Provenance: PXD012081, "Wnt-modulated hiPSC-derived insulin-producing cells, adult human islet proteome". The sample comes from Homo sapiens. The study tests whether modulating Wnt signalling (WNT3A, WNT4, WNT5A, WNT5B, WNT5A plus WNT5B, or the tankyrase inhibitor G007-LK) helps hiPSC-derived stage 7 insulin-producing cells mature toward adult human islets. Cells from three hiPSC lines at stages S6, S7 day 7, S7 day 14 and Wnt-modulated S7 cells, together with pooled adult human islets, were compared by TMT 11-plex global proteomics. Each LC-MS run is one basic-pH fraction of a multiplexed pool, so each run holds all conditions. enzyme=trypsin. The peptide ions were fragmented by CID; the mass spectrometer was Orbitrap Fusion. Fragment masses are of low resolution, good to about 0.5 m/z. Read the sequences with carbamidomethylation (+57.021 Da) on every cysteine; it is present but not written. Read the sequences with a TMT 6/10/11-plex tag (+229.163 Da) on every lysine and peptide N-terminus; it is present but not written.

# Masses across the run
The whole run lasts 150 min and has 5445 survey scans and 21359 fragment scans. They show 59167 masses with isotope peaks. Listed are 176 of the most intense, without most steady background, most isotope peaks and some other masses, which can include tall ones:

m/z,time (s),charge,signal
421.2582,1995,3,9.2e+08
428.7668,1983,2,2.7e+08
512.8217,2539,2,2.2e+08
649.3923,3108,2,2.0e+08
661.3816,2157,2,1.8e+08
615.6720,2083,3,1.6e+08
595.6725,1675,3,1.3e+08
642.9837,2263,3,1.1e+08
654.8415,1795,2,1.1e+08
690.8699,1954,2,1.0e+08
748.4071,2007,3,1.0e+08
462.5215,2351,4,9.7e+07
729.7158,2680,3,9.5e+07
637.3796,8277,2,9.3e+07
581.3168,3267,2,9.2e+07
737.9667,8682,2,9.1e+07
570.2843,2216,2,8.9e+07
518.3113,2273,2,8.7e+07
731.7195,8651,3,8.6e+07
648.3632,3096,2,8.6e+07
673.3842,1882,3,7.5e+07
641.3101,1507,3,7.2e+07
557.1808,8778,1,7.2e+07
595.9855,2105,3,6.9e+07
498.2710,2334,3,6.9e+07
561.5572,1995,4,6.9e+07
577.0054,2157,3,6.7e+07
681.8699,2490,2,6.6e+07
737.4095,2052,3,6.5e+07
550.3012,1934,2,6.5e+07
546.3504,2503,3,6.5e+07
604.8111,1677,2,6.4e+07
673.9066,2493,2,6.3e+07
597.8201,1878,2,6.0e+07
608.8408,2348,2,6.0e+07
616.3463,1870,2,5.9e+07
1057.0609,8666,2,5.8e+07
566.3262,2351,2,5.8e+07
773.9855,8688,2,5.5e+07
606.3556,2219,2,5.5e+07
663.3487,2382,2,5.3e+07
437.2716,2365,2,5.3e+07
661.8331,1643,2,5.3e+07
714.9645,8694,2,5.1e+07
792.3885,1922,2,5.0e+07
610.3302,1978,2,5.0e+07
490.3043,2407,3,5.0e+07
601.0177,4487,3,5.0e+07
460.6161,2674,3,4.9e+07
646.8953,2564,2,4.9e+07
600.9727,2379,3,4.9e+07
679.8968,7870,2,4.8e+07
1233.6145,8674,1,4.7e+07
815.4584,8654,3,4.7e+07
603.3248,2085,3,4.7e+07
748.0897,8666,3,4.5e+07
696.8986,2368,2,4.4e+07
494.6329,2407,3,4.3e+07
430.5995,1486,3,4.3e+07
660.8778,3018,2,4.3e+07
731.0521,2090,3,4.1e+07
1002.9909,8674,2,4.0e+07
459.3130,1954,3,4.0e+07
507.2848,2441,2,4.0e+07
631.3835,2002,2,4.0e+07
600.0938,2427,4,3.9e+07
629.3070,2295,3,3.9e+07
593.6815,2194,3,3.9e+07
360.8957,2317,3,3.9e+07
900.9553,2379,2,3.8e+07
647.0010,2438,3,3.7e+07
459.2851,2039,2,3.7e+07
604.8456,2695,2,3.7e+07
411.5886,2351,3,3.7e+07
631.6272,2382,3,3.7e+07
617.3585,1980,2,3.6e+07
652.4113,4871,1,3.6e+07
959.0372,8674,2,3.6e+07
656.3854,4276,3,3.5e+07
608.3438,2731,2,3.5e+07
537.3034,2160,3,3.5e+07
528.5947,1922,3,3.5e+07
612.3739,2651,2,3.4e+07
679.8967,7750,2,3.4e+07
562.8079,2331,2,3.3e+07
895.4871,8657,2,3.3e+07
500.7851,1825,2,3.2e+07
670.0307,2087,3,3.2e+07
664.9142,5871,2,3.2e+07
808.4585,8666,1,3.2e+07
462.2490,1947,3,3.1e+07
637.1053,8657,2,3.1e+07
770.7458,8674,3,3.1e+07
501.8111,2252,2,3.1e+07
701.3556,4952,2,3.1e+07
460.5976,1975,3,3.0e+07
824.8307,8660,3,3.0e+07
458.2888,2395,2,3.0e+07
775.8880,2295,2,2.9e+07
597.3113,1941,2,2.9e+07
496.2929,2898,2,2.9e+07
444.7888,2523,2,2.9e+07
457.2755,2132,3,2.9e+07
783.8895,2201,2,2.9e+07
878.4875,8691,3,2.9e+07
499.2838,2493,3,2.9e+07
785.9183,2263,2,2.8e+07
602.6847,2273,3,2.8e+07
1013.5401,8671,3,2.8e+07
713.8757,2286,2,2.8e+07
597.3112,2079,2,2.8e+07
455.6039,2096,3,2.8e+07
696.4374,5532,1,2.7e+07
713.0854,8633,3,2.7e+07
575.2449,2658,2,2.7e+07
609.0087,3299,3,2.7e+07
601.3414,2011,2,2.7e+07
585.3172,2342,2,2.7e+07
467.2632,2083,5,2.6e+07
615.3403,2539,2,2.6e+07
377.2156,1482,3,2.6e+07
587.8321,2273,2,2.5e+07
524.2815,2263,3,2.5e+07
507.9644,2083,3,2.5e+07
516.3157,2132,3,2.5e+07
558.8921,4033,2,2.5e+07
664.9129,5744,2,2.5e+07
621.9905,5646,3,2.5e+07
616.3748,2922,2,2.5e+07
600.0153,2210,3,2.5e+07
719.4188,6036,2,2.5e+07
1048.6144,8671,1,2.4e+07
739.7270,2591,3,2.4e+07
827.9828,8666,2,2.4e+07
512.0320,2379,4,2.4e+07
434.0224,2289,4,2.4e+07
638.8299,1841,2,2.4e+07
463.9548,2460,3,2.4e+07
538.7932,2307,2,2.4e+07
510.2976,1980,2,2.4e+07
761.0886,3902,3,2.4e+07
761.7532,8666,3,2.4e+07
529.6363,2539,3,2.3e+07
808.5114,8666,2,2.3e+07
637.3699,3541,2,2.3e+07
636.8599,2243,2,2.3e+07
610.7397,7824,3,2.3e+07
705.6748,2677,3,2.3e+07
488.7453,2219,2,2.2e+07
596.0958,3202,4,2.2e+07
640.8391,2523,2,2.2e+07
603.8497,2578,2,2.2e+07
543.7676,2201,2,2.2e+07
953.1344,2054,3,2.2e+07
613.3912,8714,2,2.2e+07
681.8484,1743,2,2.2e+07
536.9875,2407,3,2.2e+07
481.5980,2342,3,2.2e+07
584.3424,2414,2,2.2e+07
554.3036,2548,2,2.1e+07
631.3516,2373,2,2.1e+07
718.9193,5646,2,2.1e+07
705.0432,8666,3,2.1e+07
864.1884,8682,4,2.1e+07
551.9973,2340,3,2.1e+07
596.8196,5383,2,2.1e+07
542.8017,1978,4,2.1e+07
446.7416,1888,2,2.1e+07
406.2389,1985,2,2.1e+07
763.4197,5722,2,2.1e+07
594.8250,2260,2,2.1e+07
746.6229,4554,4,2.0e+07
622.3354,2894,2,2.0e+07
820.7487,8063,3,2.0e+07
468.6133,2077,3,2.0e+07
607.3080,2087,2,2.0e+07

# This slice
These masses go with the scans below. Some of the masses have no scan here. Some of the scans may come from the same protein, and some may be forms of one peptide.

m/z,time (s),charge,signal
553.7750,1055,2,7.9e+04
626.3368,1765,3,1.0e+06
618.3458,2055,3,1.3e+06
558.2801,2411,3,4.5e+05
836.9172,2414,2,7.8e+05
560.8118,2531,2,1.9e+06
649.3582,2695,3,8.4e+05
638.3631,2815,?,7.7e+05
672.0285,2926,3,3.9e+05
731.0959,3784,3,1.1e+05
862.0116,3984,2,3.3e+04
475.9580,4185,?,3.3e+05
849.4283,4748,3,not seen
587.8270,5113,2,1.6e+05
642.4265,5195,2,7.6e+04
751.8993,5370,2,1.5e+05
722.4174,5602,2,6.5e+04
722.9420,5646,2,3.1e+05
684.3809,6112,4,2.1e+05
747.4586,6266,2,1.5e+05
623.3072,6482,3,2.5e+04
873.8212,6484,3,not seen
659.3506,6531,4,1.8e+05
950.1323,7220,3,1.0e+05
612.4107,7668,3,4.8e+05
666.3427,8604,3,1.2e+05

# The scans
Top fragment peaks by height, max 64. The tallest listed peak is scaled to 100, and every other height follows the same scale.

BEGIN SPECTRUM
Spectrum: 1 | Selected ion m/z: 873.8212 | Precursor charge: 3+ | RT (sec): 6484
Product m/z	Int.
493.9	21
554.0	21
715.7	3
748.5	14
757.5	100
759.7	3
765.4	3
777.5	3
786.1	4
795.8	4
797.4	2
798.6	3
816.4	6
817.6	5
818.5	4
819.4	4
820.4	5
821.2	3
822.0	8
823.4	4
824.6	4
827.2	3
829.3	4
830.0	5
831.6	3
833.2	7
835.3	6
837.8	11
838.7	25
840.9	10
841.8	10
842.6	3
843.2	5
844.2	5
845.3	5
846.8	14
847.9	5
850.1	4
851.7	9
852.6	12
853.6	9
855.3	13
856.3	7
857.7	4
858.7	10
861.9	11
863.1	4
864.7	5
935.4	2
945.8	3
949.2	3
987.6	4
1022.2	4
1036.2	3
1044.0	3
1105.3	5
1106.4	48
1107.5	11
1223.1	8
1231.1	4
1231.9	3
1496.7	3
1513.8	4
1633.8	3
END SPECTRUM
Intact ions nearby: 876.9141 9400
Peak assignments:
757.5,y14++
1106.4,b5
554.0,b5++
493.9,y9++
748.5,y14-H2O++
1107.5,b5 isotope
1223.1,b18++
817.6,b10++
1513.8,y14
1633.8,b10
Assignment: QKEFDPTITDASLSLPSRR
Assignment confidence: 90%
Not ruled out: n/a

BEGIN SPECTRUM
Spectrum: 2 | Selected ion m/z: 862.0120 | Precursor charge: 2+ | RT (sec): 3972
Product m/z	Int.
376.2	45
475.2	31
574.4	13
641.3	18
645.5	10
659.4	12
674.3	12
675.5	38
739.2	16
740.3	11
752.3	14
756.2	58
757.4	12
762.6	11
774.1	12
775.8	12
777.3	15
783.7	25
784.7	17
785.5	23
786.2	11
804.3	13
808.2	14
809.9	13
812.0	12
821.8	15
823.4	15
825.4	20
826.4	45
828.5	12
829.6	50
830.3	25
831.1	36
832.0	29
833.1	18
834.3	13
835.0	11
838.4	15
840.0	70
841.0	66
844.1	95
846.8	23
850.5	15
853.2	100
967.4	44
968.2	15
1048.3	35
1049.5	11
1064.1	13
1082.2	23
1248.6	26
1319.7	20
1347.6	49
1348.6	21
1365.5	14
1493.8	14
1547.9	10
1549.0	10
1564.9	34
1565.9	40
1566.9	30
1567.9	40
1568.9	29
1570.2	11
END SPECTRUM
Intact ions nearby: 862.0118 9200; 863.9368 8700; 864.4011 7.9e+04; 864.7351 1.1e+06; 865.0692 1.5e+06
Peak assignments:
853.2,prec-H2O++
756.2,b5
1347.6,b10
376.2,y1
967.4,y6
675.5,y4
1048.3,b7
475.2,y2
1248.6,b9
1348.6,b10 isotope
641.3,b4
739.2,b5-NH3
968.2,y6 isotope
574.4,y3
804.3,y5
674.3,b10++
Assignment: AALRDYETVVK
Assignment confidence: 99%
Not ruled out: n/a

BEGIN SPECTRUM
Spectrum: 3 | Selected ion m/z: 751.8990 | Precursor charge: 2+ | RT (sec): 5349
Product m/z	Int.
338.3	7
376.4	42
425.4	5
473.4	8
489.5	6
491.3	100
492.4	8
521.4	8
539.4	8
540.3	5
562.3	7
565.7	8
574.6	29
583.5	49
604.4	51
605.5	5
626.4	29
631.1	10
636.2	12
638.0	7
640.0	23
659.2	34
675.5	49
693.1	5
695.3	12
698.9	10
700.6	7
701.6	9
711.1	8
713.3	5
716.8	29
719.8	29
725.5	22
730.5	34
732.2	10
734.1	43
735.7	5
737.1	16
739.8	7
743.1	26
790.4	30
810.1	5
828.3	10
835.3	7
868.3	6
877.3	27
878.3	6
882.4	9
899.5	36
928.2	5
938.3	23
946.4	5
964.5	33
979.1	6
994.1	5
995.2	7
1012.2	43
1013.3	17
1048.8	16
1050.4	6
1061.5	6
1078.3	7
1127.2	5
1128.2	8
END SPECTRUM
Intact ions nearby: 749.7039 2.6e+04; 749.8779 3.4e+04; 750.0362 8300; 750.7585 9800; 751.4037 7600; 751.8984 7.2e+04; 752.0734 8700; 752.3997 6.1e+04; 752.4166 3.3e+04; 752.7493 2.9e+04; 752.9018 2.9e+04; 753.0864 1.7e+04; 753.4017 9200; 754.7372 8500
Peak assignments: none
Assignment: unknown

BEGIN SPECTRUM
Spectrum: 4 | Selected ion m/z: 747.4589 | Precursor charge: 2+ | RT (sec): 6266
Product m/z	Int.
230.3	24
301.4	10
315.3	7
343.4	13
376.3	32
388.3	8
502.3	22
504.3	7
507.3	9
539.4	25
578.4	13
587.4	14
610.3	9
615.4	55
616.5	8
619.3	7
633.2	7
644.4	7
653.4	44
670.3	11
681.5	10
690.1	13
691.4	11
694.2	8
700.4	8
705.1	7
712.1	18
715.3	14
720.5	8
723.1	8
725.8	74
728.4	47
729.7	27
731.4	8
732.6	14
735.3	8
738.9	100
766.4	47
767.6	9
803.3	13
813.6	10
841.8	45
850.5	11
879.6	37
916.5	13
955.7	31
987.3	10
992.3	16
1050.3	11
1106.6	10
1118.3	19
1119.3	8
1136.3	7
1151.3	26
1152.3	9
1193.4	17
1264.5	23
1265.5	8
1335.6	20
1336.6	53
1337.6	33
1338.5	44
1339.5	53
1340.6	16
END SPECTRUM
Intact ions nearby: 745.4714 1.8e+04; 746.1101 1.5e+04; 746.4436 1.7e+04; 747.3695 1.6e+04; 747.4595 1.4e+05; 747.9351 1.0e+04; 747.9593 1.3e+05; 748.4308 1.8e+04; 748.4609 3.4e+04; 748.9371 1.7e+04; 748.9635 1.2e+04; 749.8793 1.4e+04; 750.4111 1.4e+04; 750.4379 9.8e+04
Peak assignments:
738.9,prec-H2O++
615.4,b4
728.4,b5
766.4,y4
841.8,b6
653.4,y3
879.6,y5
376.3,y1
955.7,b7
539.4,y2
502.3,b3
587.4,a4
1106.6,y7
813.6,a6
301.4,b1
767.6,y4 isotope
616.5,b4 isotope
700.4,a5
388.3,b2
Assignment: ASNLLLNYK
Assignment confidence: 99%
Not ruled out: n/a

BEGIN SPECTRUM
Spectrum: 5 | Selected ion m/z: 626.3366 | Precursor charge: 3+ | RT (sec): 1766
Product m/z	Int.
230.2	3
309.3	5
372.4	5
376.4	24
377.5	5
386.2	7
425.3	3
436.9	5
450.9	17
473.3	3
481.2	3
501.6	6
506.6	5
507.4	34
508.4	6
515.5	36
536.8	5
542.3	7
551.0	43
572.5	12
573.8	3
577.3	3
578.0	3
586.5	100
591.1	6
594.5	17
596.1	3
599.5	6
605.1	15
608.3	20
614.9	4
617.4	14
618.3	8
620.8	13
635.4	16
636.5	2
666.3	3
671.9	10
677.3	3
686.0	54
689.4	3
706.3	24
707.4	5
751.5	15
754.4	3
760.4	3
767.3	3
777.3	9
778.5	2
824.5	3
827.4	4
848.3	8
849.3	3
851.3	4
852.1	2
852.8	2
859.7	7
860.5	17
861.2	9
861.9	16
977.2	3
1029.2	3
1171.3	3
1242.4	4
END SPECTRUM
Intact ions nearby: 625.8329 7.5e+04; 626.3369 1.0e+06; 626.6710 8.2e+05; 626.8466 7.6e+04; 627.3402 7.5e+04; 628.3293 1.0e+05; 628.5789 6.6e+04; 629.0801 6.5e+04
Peak assignments:
586.5,b8++
686.0,b10++
551.0,b7++
515.5,b6++
507.4,y2
706.3,y4
376.4,y1
450.9,b5++
635.4,y3
751.5,b11++
617.4,y3-H2O
620.8,prec-H2O+++
777.3,y5
848.3,y6
508.4,y2 isotope
377.5,y1 isotope
707.4,y4 isotope
760.4,y5-NH3
689.4,y4-NH3
754.4,b4-NH3
849.3,y6 isotope
636.5,y3 isotope
778.5,y5 isotope
Assignment: RQQEEEAAAQMK
Assignment confidence: 99%
Not ruled out: n/a

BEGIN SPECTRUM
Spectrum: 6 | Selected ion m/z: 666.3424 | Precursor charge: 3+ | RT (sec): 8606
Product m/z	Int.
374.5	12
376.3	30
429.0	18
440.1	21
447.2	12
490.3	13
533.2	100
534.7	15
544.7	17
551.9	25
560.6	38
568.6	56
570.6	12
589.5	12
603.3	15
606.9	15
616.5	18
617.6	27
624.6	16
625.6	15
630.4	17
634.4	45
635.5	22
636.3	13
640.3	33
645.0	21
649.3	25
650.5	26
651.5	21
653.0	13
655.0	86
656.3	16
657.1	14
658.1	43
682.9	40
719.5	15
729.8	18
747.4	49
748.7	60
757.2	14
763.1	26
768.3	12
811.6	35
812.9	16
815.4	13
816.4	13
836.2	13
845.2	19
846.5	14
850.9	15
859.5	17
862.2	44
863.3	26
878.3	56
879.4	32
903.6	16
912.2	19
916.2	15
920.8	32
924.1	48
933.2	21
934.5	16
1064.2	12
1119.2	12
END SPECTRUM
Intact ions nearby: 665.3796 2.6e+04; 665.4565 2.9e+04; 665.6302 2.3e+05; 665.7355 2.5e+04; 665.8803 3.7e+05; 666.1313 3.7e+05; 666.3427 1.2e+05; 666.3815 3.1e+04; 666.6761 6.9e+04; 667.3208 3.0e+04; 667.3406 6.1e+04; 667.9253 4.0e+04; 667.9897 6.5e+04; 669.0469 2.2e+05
Peak assignments:
878.3,b5
568.6,b7++
747.4,b4
634.4,y6 or b3
862.2,y8
560.6,y10++
811.6,b12++
879.4,b5 isotope
863.3,y8 isotope
933.2,y9
912.2,b14++
768.3,b11++
Assignment: IYQIMWANNGDSISR
Assignment confidence: 90%
Not ruled out: n/a

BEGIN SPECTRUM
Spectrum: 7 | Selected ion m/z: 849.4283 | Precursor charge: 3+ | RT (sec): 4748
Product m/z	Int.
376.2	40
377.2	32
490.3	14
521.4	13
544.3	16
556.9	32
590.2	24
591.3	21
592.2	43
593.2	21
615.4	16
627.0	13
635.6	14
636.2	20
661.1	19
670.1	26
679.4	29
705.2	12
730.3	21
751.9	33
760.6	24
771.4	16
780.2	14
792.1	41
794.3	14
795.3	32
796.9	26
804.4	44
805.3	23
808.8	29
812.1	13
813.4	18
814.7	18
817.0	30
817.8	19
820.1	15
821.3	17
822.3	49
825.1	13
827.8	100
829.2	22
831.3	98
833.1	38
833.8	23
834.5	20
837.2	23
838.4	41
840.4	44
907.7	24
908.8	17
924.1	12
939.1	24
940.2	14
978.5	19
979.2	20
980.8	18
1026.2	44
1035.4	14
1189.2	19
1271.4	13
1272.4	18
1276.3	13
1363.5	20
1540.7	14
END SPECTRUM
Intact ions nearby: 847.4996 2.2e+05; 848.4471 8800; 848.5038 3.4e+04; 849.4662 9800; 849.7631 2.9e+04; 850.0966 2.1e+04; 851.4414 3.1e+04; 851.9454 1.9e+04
Peak assignments:
831.3,y16-H2O++
840.4,y16++
1026.2,y9
804.4,b14++
592.2,b10++
792.1,y7
751.9,b13-H2O++
556.9,b9++
795.3,b14-H2O++
679.4,b12++
796.9,y15++
670.1,b12-H2O++
590.2,y5
939.1,y8
760.6,b13++
979.2,b17++
1363.5,y12
1189.2,y10
980.8,y19++
940.2,y8 isotope
635.6,b11++
780.2,b5
1035.4,b18++
521.4,b8++
1276.3,y11
705.2,y6
Assignment: RLSPPSSSAASSYSFSDLNSTR
Assignment confidence: 99%
Not ruled out: n/a

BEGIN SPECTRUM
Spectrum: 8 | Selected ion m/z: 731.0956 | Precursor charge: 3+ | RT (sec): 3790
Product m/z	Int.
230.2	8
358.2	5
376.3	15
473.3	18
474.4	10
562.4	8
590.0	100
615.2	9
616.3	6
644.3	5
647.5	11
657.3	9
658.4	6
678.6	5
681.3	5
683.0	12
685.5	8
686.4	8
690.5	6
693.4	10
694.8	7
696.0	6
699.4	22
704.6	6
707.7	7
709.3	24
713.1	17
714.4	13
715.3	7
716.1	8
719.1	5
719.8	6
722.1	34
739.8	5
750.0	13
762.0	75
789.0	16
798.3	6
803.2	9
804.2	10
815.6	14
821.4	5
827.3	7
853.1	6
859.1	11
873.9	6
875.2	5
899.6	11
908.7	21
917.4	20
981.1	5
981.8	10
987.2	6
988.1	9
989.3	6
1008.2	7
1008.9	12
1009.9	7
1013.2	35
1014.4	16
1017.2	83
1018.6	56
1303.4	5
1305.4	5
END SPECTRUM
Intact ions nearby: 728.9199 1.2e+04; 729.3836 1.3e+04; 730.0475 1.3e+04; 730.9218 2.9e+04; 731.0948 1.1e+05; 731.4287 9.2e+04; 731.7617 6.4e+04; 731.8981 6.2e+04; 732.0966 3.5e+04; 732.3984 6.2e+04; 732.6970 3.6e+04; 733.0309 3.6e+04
Peak assignments:
590.0,y6++
1013.2,b7
908.7,b12++ or y12-H2O++
917.4,y12++
1014.4,b7 isotope
789.0,y10++
376.3,y1
815.6,b10++
750.0,b9++
714.4,b4
683.0,y8++
647.5,y7++
859.1,b11++
899.6,b12-H2O++
693.4,y4
615.2,b3
686.4,b8++ or a4
562.4,y3
827.3,b5
715.3,b4 isotope
821.4,y5
Assignment: QQEVIADKQMSVK
Assignment confidence: 99%
Not ruled out: n/a

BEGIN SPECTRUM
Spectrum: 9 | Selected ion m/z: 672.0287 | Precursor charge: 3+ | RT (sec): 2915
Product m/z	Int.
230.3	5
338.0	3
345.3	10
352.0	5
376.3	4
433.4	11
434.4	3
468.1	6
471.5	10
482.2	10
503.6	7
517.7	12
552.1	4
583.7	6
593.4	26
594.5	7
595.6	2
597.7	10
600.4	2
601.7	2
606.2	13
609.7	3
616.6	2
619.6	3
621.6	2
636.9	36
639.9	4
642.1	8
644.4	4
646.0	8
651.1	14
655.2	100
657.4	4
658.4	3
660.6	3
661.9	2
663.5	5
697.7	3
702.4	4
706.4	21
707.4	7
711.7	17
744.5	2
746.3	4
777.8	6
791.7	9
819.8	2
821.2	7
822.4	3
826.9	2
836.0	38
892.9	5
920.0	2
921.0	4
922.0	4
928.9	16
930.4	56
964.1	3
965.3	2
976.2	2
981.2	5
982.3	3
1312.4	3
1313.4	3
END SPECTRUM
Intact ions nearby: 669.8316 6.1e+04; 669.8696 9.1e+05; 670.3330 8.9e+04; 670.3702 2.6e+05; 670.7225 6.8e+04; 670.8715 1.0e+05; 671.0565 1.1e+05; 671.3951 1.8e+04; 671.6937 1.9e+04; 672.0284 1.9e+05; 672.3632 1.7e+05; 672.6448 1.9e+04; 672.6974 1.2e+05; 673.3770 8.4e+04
Peak assignments:
655.2,b7++
593.4,y3
706.4,y4
711.7,b8++
517.7,b5++
433.4,y2
597.7,b6++
345.3,b1
482.2,b4++
791.7,b9++
646.0,b7-H2O++
707.4,y4 isotope
594.5,y3 isotope
376.3,y1
434.4,y2 isotope
Assignment: DKPYACDICGK
Assignment confidence: 99%
Not ruled out: n/a

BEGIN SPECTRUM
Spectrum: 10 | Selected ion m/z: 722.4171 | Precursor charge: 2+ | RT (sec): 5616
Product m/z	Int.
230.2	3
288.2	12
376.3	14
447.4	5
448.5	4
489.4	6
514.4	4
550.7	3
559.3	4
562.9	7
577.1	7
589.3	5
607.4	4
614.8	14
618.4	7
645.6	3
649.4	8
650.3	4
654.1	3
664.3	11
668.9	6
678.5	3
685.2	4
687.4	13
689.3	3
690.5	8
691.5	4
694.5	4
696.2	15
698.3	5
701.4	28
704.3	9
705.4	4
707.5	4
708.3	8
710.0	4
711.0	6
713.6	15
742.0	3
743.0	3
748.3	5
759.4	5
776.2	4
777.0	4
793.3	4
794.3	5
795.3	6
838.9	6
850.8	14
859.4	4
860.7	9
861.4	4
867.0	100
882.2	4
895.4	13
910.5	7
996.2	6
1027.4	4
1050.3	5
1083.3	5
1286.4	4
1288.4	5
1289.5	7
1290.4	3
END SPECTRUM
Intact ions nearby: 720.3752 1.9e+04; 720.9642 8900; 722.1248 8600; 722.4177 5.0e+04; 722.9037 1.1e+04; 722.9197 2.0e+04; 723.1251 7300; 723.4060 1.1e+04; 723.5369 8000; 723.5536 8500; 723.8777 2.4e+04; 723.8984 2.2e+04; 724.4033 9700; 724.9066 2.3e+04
Peak assignments:
696.2,b4
713.6,prec-H2O++
376.3,y1
895.4,y6
649.4,y4
795.3,b5
748.3,y5
1050.3,b8-H2O
882.2,b6
650.3,y4 isotope
Assignment: MSTFVSSVK
Assignment confidence: 99%
Not ruled out: n/a

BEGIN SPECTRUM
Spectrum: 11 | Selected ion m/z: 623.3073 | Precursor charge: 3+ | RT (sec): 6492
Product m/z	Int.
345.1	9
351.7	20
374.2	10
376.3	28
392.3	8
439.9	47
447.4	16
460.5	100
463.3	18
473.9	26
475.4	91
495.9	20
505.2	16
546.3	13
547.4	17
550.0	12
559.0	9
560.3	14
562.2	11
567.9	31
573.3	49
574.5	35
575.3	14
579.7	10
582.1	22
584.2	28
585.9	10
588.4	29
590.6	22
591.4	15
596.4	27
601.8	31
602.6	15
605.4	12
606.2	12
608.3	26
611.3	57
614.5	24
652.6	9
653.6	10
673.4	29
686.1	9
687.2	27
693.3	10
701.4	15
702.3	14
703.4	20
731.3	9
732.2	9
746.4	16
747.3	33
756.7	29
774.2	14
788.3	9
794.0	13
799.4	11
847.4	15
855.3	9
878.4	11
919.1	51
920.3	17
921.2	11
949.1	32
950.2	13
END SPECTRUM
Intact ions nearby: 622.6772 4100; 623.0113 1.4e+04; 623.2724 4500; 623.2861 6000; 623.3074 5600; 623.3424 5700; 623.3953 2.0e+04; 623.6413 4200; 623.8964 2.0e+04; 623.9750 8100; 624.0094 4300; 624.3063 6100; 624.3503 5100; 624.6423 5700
Peak assignments:
460.5,y7++
475.4,b7++
919.1,y7
747.3,b5
949.1,b7
588.4,b9++
584.2,b4
703.4,b11++
920.3,y7 isotope
847.4,b13++
950.2,b7 isotope
878.4,b6
562.2,y4
693.3,y5
Assignment: GSPLYMAPEMVCQR
Assignment confidence: 99%
Not ruled out: n/a

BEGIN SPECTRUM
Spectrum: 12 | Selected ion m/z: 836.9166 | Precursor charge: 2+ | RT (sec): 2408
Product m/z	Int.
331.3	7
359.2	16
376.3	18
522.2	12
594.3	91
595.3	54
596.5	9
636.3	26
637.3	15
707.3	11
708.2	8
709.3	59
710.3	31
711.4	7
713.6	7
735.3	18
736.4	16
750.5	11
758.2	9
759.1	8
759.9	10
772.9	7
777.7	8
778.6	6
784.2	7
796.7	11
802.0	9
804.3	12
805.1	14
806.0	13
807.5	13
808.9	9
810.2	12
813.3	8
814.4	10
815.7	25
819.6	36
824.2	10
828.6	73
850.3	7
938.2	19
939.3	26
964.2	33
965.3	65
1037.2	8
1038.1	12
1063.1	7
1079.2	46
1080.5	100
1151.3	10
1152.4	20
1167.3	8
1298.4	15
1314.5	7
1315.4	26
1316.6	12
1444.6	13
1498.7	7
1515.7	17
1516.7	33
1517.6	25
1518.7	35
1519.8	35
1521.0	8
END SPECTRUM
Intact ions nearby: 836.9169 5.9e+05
Peak assignments:
594.3,y3
709.3,y4
964.2,b6
710.3,y4 isotope
636.3,b3
938.2,y6
376.3,y1
735.3,b4
359.2,b1
522.2,b2
707.3,a4
1151.3,y8
824.2,y5
1037.2,y7
1314.5,y9
331.3,a1
Assignment: EYNVNDDSMK
Assignment confidence: 99%
Not ruled out: n/a

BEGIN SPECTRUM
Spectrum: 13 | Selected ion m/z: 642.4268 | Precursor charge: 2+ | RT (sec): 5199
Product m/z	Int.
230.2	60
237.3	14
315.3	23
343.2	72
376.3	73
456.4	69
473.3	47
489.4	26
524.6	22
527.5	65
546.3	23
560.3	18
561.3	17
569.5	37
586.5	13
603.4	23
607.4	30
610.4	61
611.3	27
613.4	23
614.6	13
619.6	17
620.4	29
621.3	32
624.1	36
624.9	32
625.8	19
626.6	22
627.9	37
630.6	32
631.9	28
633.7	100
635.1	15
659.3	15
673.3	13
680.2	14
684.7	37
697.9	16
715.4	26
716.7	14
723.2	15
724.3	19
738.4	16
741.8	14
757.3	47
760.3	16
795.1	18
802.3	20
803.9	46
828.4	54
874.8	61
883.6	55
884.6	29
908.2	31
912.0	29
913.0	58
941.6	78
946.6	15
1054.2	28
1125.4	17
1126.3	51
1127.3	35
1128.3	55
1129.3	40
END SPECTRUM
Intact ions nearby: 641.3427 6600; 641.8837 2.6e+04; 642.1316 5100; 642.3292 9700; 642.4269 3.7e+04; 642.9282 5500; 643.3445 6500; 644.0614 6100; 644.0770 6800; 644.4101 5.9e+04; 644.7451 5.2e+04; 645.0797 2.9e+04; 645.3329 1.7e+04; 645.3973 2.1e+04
Peak assignments:
633.7,prec-H2O++
941.6,y7
376.3,y1
343.2,b1
456.4,b2
527.5,b3
828.4,y6
757.3,y5
489.4,y2
546.3,y3
315.3,a1
738.4,b5
Assignment: LIANPGLK
Assignment confidence: 98%
Not ruled out: n/a

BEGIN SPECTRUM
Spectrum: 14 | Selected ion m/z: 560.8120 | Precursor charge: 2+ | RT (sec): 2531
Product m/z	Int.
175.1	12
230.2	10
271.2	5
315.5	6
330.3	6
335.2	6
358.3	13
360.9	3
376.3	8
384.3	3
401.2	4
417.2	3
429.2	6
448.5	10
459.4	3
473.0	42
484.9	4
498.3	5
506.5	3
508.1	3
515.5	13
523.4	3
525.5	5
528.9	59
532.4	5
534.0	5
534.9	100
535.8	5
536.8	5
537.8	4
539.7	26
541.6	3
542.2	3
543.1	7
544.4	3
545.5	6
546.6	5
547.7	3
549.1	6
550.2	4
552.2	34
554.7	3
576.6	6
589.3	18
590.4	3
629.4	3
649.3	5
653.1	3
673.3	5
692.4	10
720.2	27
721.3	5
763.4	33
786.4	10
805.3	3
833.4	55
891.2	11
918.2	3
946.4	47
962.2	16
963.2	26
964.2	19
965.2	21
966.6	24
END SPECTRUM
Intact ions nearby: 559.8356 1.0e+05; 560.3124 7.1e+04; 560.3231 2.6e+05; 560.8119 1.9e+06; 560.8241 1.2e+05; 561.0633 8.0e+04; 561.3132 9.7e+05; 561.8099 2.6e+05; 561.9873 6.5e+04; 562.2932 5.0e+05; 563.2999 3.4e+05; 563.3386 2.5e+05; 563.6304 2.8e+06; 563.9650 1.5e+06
Peak assignments:
833.4,b5
946.4,b6
552.2,prec-H2O++
763.4,y6
720.2,b4
589.3,b3
358.3,b1
175.1,y1
692.4,y5
330.3,a1
429.2,b2
271.2,y2-NH3
532.4,y4
721.3,b4 isotope
590.4,b3 isotope
384.3,y3-NH3
Assignment: QACMLIR
Assignment confidence: 99%
Not ruled out: n/a

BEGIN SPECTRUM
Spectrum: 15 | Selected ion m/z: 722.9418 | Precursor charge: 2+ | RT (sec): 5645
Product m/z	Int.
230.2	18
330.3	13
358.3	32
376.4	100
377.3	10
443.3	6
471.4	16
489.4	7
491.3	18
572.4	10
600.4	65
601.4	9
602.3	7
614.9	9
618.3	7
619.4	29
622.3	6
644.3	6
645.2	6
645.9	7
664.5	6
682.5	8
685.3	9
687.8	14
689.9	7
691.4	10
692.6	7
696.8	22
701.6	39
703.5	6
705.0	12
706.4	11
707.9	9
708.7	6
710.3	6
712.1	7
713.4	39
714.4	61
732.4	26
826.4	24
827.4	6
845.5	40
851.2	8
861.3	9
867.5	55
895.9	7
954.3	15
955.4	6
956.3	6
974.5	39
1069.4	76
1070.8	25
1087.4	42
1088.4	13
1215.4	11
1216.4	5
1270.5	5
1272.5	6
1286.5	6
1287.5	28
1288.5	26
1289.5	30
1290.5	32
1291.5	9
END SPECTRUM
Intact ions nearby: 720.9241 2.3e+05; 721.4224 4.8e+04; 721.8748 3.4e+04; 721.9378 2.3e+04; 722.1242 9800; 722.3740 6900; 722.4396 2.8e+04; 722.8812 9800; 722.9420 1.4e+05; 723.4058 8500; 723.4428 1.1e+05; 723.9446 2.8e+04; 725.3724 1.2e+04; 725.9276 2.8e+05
Peak assignments:
376.4,y1
1069.4,b7
600.4,b3
1087.4,y7
845.5,y5
713.4,b4
974.5,y6
358.3,b1
619.4,y3
732.4,y4
1070.8,y7-NH3
826.4,b5
491.3,y2
471.4,b2
954.3,b6
330.3,a1
1088.4,y7 isotope
572.4,a3
377.3,y1 isotope
601.4,b3 isotope
955.4,b6 isotope
443.3,a2
Assignment: QLEILQDK
Assignment confidence: 99%
Not ruled out: n/a

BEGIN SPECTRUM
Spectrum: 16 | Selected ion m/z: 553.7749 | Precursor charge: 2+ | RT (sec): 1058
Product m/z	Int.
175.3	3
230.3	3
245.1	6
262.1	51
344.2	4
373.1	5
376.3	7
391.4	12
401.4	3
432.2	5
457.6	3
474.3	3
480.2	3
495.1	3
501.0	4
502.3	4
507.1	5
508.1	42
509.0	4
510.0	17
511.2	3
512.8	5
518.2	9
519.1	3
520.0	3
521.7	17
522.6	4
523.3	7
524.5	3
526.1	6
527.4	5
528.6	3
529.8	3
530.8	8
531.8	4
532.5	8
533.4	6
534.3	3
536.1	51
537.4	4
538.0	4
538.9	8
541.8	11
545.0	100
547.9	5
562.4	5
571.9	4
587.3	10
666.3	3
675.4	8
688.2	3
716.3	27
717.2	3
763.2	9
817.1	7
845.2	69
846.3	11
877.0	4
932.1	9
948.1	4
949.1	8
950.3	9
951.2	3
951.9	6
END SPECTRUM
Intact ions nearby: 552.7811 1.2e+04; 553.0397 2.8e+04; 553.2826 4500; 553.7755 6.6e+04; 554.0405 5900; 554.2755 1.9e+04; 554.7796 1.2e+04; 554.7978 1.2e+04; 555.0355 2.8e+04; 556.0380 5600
Peak assignments:
545.0,prec-H2O++
845.2,b5
262.1,y2
716.3,b4
391.4,y3
846.3,b5 isotope
587.3,b3
763.2,y6
245.1,y2-NH3
344.2,b1
717.2,b4 isotope
Assignment: NGWEESR
Assignment confidence: 98%
Not ruled out: n/a

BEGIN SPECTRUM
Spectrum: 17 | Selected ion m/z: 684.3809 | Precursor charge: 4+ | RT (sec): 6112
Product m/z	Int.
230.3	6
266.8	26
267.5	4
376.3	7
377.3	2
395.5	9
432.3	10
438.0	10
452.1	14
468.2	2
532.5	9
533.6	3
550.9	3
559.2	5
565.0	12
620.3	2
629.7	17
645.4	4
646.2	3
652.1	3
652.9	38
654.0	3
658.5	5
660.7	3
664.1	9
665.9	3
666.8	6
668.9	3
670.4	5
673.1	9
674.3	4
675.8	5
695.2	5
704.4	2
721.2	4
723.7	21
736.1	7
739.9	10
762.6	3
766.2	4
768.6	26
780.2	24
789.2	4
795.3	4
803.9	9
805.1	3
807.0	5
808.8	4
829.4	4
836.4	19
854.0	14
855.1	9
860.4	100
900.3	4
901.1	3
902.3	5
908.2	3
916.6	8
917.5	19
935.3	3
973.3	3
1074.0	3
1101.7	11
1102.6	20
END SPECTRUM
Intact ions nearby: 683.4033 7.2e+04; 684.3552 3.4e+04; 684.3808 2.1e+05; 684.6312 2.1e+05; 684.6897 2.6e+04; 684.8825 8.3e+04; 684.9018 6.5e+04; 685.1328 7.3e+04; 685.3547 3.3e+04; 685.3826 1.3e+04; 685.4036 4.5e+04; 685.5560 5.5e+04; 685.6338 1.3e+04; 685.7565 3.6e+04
Peak assignments:
860.4,y6-H2O
266.8,y2++
768.6,y17+++
780.2,b10++
723.7,b9++
836.4,b11++
629.7,b7++
452.1,b4++
565.0,b6++
432.3,b2
739.9,y12++
532.5,y2
803.9,y13++
395.5,b3++
645.4,y10++
533.6,y2 isotope
704.4,y4
Assignment: SDKLPEEMGLLQGSSGDKR
Assignment confidence: 99%
Not ruled out: n/a

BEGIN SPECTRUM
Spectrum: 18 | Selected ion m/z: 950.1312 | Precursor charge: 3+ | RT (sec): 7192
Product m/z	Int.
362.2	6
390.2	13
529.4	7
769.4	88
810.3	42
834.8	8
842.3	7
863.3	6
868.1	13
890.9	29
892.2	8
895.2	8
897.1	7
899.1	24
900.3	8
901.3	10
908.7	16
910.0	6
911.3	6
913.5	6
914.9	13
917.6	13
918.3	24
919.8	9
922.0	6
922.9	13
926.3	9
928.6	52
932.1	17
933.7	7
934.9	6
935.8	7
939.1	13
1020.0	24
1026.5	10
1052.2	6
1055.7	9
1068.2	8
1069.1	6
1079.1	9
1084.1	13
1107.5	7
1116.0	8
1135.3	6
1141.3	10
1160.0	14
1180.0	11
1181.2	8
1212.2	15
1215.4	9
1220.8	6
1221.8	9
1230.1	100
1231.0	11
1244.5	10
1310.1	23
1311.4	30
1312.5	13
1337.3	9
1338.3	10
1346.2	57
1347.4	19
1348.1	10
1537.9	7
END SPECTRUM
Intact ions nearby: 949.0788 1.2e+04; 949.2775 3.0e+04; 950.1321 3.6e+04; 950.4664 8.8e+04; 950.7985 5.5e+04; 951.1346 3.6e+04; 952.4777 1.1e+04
Peak assignments:
1230.1,y20++
769.4,y12++
810.3,y7
1311.4,b9
890.9,y14++
1020.0,b14++
899.1,b12++
868.1,b5
1312.5,b9 isotope
939.1,y8 or b6
1026.5,y17++
1215.4,b18++
1337.3,b20++
1068.2,b7
834.8,b10++
1069.1,b7 isotope
1135.3,b17++
863.3,b11++
911.3,a6
1052.2,y9
1220.8,y20-H2O++
Assignment: CPFYAAEQDKGALEGSSCPFR
Assignment confidence: 99%
Not ruled out: n/a

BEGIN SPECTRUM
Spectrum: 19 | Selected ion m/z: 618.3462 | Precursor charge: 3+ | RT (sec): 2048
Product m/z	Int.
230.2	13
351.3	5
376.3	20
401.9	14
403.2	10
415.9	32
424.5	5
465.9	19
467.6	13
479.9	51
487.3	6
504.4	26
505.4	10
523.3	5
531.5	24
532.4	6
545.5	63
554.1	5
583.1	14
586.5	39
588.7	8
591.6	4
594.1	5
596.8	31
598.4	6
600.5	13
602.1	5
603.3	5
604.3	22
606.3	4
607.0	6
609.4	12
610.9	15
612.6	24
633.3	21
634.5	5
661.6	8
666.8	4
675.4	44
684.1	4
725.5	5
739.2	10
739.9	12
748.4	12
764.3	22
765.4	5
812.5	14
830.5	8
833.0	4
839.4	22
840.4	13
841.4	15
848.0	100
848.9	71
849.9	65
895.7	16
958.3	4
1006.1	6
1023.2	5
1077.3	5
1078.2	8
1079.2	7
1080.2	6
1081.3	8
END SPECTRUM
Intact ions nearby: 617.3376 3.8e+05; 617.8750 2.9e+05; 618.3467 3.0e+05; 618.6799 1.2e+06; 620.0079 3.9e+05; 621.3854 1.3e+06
Peak assignments:
545.5,b5++
479.9,b4++
675.4,b7++
415.9,b3++
504.4,y2
612.6,prec-H2O+++
764.3,y4
633.3,y3
376.3,y1
895.7,y5
610.9,b6++
812.5,b3-H2O
739.2,b8++
505.4,y2 isotope
830.5,b3
487.3,y2-NH3
765.4,y4 isotope
351.3,b2++
634.5,y3 isotope
Assignment: KNEQMMEQK
Assignment confidence: 99%
Not ruled out: n/a

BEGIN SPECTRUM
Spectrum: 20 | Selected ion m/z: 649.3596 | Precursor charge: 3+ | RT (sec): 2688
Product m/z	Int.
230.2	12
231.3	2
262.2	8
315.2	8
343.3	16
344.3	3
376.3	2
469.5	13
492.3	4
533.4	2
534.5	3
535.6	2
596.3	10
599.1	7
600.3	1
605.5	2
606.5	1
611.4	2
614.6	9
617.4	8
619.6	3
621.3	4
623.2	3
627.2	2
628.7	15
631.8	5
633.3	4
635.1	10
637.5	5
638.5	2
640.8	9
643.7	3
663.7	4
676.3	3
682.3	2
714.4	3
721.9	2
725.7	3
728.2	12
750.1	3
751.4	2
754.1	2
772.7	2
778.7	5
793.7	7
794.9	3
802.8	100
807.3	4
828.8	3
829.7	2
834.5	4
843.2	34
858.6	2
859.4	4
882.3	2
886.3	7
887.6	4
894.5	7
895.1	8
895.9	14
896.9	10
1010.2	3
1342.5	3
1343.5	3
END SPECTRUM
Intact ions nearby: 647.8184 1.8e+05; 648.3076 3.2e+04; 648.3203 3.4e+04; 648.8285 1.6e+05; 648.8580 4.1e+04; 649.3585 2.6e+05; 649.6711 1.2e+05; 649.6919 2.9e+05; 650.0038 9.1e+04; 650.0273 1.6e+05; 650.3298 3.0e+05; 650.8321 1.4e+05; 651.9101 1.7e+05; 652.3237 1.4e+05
Peak assignments:
802.8,y12++
843.2,b11++
343.3,b1
469.5,a3
728.2,b9++
596.3,b4
262.2,y2
315.2,a1
599.1,b7++
778.7,b10++
663.7,b8++
492.3,y4
621.3,y5
534.5,b6++
725.7,y10++
Assignment: IPGVNKEEETESR
Assignment confidence: 99%
Not ruled out: n/a

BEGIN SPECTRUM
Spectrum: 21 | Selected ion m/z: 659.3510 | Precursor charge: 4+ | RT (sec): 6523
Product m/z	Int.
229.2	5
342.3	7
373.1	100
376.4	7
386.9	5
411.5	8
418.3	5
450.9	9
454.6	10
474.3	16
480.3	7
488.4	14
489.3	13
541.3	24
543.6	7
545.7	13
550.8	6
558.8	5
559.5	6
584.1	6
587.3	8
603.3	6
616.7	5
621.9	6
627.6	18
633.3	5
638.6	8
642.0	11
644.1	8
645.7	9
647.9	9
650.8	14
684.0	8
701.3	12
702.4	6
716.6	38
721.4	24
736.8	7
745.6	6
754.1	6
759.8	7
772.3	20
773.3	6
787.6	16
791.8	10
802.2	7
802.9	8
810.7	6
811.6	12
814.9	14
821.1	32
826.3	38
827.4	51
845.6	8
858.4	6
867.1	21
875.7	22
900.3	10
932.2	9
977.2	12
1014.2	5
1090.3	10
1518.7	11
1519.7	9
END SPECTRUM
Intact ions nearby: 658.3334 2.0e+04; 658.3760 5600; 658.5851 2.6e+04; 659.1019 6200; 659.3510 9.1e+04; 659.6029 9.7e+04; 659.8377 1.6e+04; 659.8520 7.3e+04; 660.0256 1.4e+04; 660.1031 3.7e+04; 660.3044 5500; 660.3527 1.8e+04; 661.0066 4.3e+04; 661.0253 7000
Peak assignments:
716.6,b14+++
821.1,b17+++
541.3,y11+++
721.4,y16+++
875.7,y12++
772.3,b5
474.3,b2
488.4,y4
701.3,b4
1518.7,b11
791.8,b16+++
454.6,y9+++
932.2,y13++
1519.7,b11 isotope
587.3,b3
621.9,y13+++
773.3,b5 isotope
745.6,y10++
603.3,y5
584.1,y12+++
558.8,y7++
Assignment: EDINAIEMEEDKRDLISR
Assignment confidence: 99%
Not ruled out: n/a

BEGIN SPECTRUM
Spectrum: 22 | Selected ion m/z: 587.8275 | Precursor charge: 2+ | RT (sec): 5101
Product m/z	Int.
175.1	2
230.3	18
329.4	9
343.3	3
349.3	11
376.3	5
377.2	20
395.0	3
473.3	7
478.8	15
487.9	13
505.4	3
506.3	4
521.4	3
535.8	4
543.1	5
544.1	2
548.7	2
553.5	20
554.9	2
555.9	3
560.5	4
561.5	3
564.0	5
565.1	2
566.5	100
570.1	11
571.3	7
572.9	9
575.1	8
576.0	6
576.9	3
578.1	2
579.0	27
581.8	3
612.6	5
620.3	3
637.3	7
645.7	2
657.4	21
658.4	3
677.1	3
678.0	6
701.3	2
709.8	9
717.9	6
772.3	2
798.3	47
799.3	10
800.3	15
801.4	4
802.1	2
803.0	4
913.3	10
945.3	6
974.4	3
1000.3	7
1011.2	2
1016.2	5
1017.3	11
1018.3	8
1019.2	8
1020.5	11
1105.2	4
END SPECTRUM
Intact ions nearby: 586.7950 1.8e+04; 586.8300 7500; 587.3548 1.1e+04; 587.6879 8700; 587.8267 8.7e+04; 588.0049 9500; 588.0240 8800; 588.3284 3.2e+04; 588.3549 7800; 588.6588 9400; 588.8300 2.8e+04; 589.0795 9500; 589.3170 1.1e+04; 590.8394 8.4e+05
Peak assignments:
798.3,y6
579.0,prec-H2O++
377.2,b1
800.3,b4
349.3,a1
799.3,y6 isotope
913.3,b5
1000.3,b6
637.3,b3
801.4,b4 isotope
772.3,a4
175.1,y1
701.3,y5
Assignment: FPYYLSR
Assignment confidence: 98%
Not ruled out: n/a

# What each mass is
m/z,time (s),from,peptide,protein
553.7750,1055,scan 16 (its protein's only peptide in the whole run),NGWEESR,RRP1B (rests on one peptide)
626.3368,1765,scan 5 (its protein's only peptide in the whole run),RQQEEEAAAQMK,UPF2 (rests on one peptide)
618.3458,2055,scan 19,KNEQMMEQK,GBP1
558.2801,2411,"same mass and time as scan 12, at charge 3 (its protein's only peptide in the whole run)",EYNVNDDSMK,HLTF (rests on one peptide)
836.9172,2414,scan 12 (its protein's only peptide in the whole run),EYNVNDDSMK,HLTF (rests on one peptide)
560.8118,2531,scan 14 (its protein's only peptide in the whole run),QACMLIR,ARMC6 (rests on one peptide)
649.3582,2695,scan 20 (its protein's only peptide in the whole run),IPGVNKEEETESR,MCM3AP (rests on one peptide)
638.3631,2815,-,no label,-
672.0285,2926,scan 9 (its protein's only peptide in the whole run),DKPYACDICGK,DPF2 (rests on one peptide)
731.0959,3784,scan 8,QQEVIADKQMSVK,DYNC1H1
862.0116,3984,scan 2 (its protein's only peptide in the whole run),AALRDYETVVK,PPP5C (rests on one peptide)
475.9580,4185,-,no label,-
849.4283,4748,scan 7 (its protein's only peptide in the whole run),RLSPPSSSAASSYSFSDLNSTR,EMD (rests on one peptide)
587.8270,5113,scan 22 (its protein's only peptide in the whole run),FPYYLSR,ZNF579 (rests on one peptide)
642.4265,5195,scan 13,LIANPGLK,CACHD1
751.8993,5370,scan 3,no label,-
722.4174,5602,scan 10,MSTFVSSVK,CACHD1
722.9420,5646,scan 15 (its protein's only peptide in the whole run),QLEILQDK,ASIC1 (rests on one peptide)
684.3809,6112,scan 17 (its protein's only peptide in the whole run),SDKLPEEMGLLQGSSGDKR,MCAM (rests on one peptide)
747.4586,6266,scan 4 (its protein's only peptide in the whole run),ASNLLLNYK,VRK1 (rests on one peptide)
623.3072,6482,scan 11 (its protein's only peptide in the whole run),GSPLYMAPEMVCQR,ULK3 (rests on one peptide)
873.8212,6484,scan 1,QKEFDPTITDASLSLPSRR,CALD1
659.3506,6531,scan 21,EDINAIEMEEDKRDLISR,RBM25
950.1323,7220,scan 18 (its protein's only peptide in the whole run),CPFYAAEQDKGALEGSSCPFR,HMOX2 (rests on one peptide)
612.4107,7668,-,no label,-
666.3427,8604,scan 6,IYQIMWANNGDSISR,INPP5F

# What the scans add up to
- Scans 10 and 13: 2 peptides of VWFA and cache domain-containing protein 1 (CACHD1, Q5VU97). These scans cover residues 297-305 and 691-698 of its 1274 residues.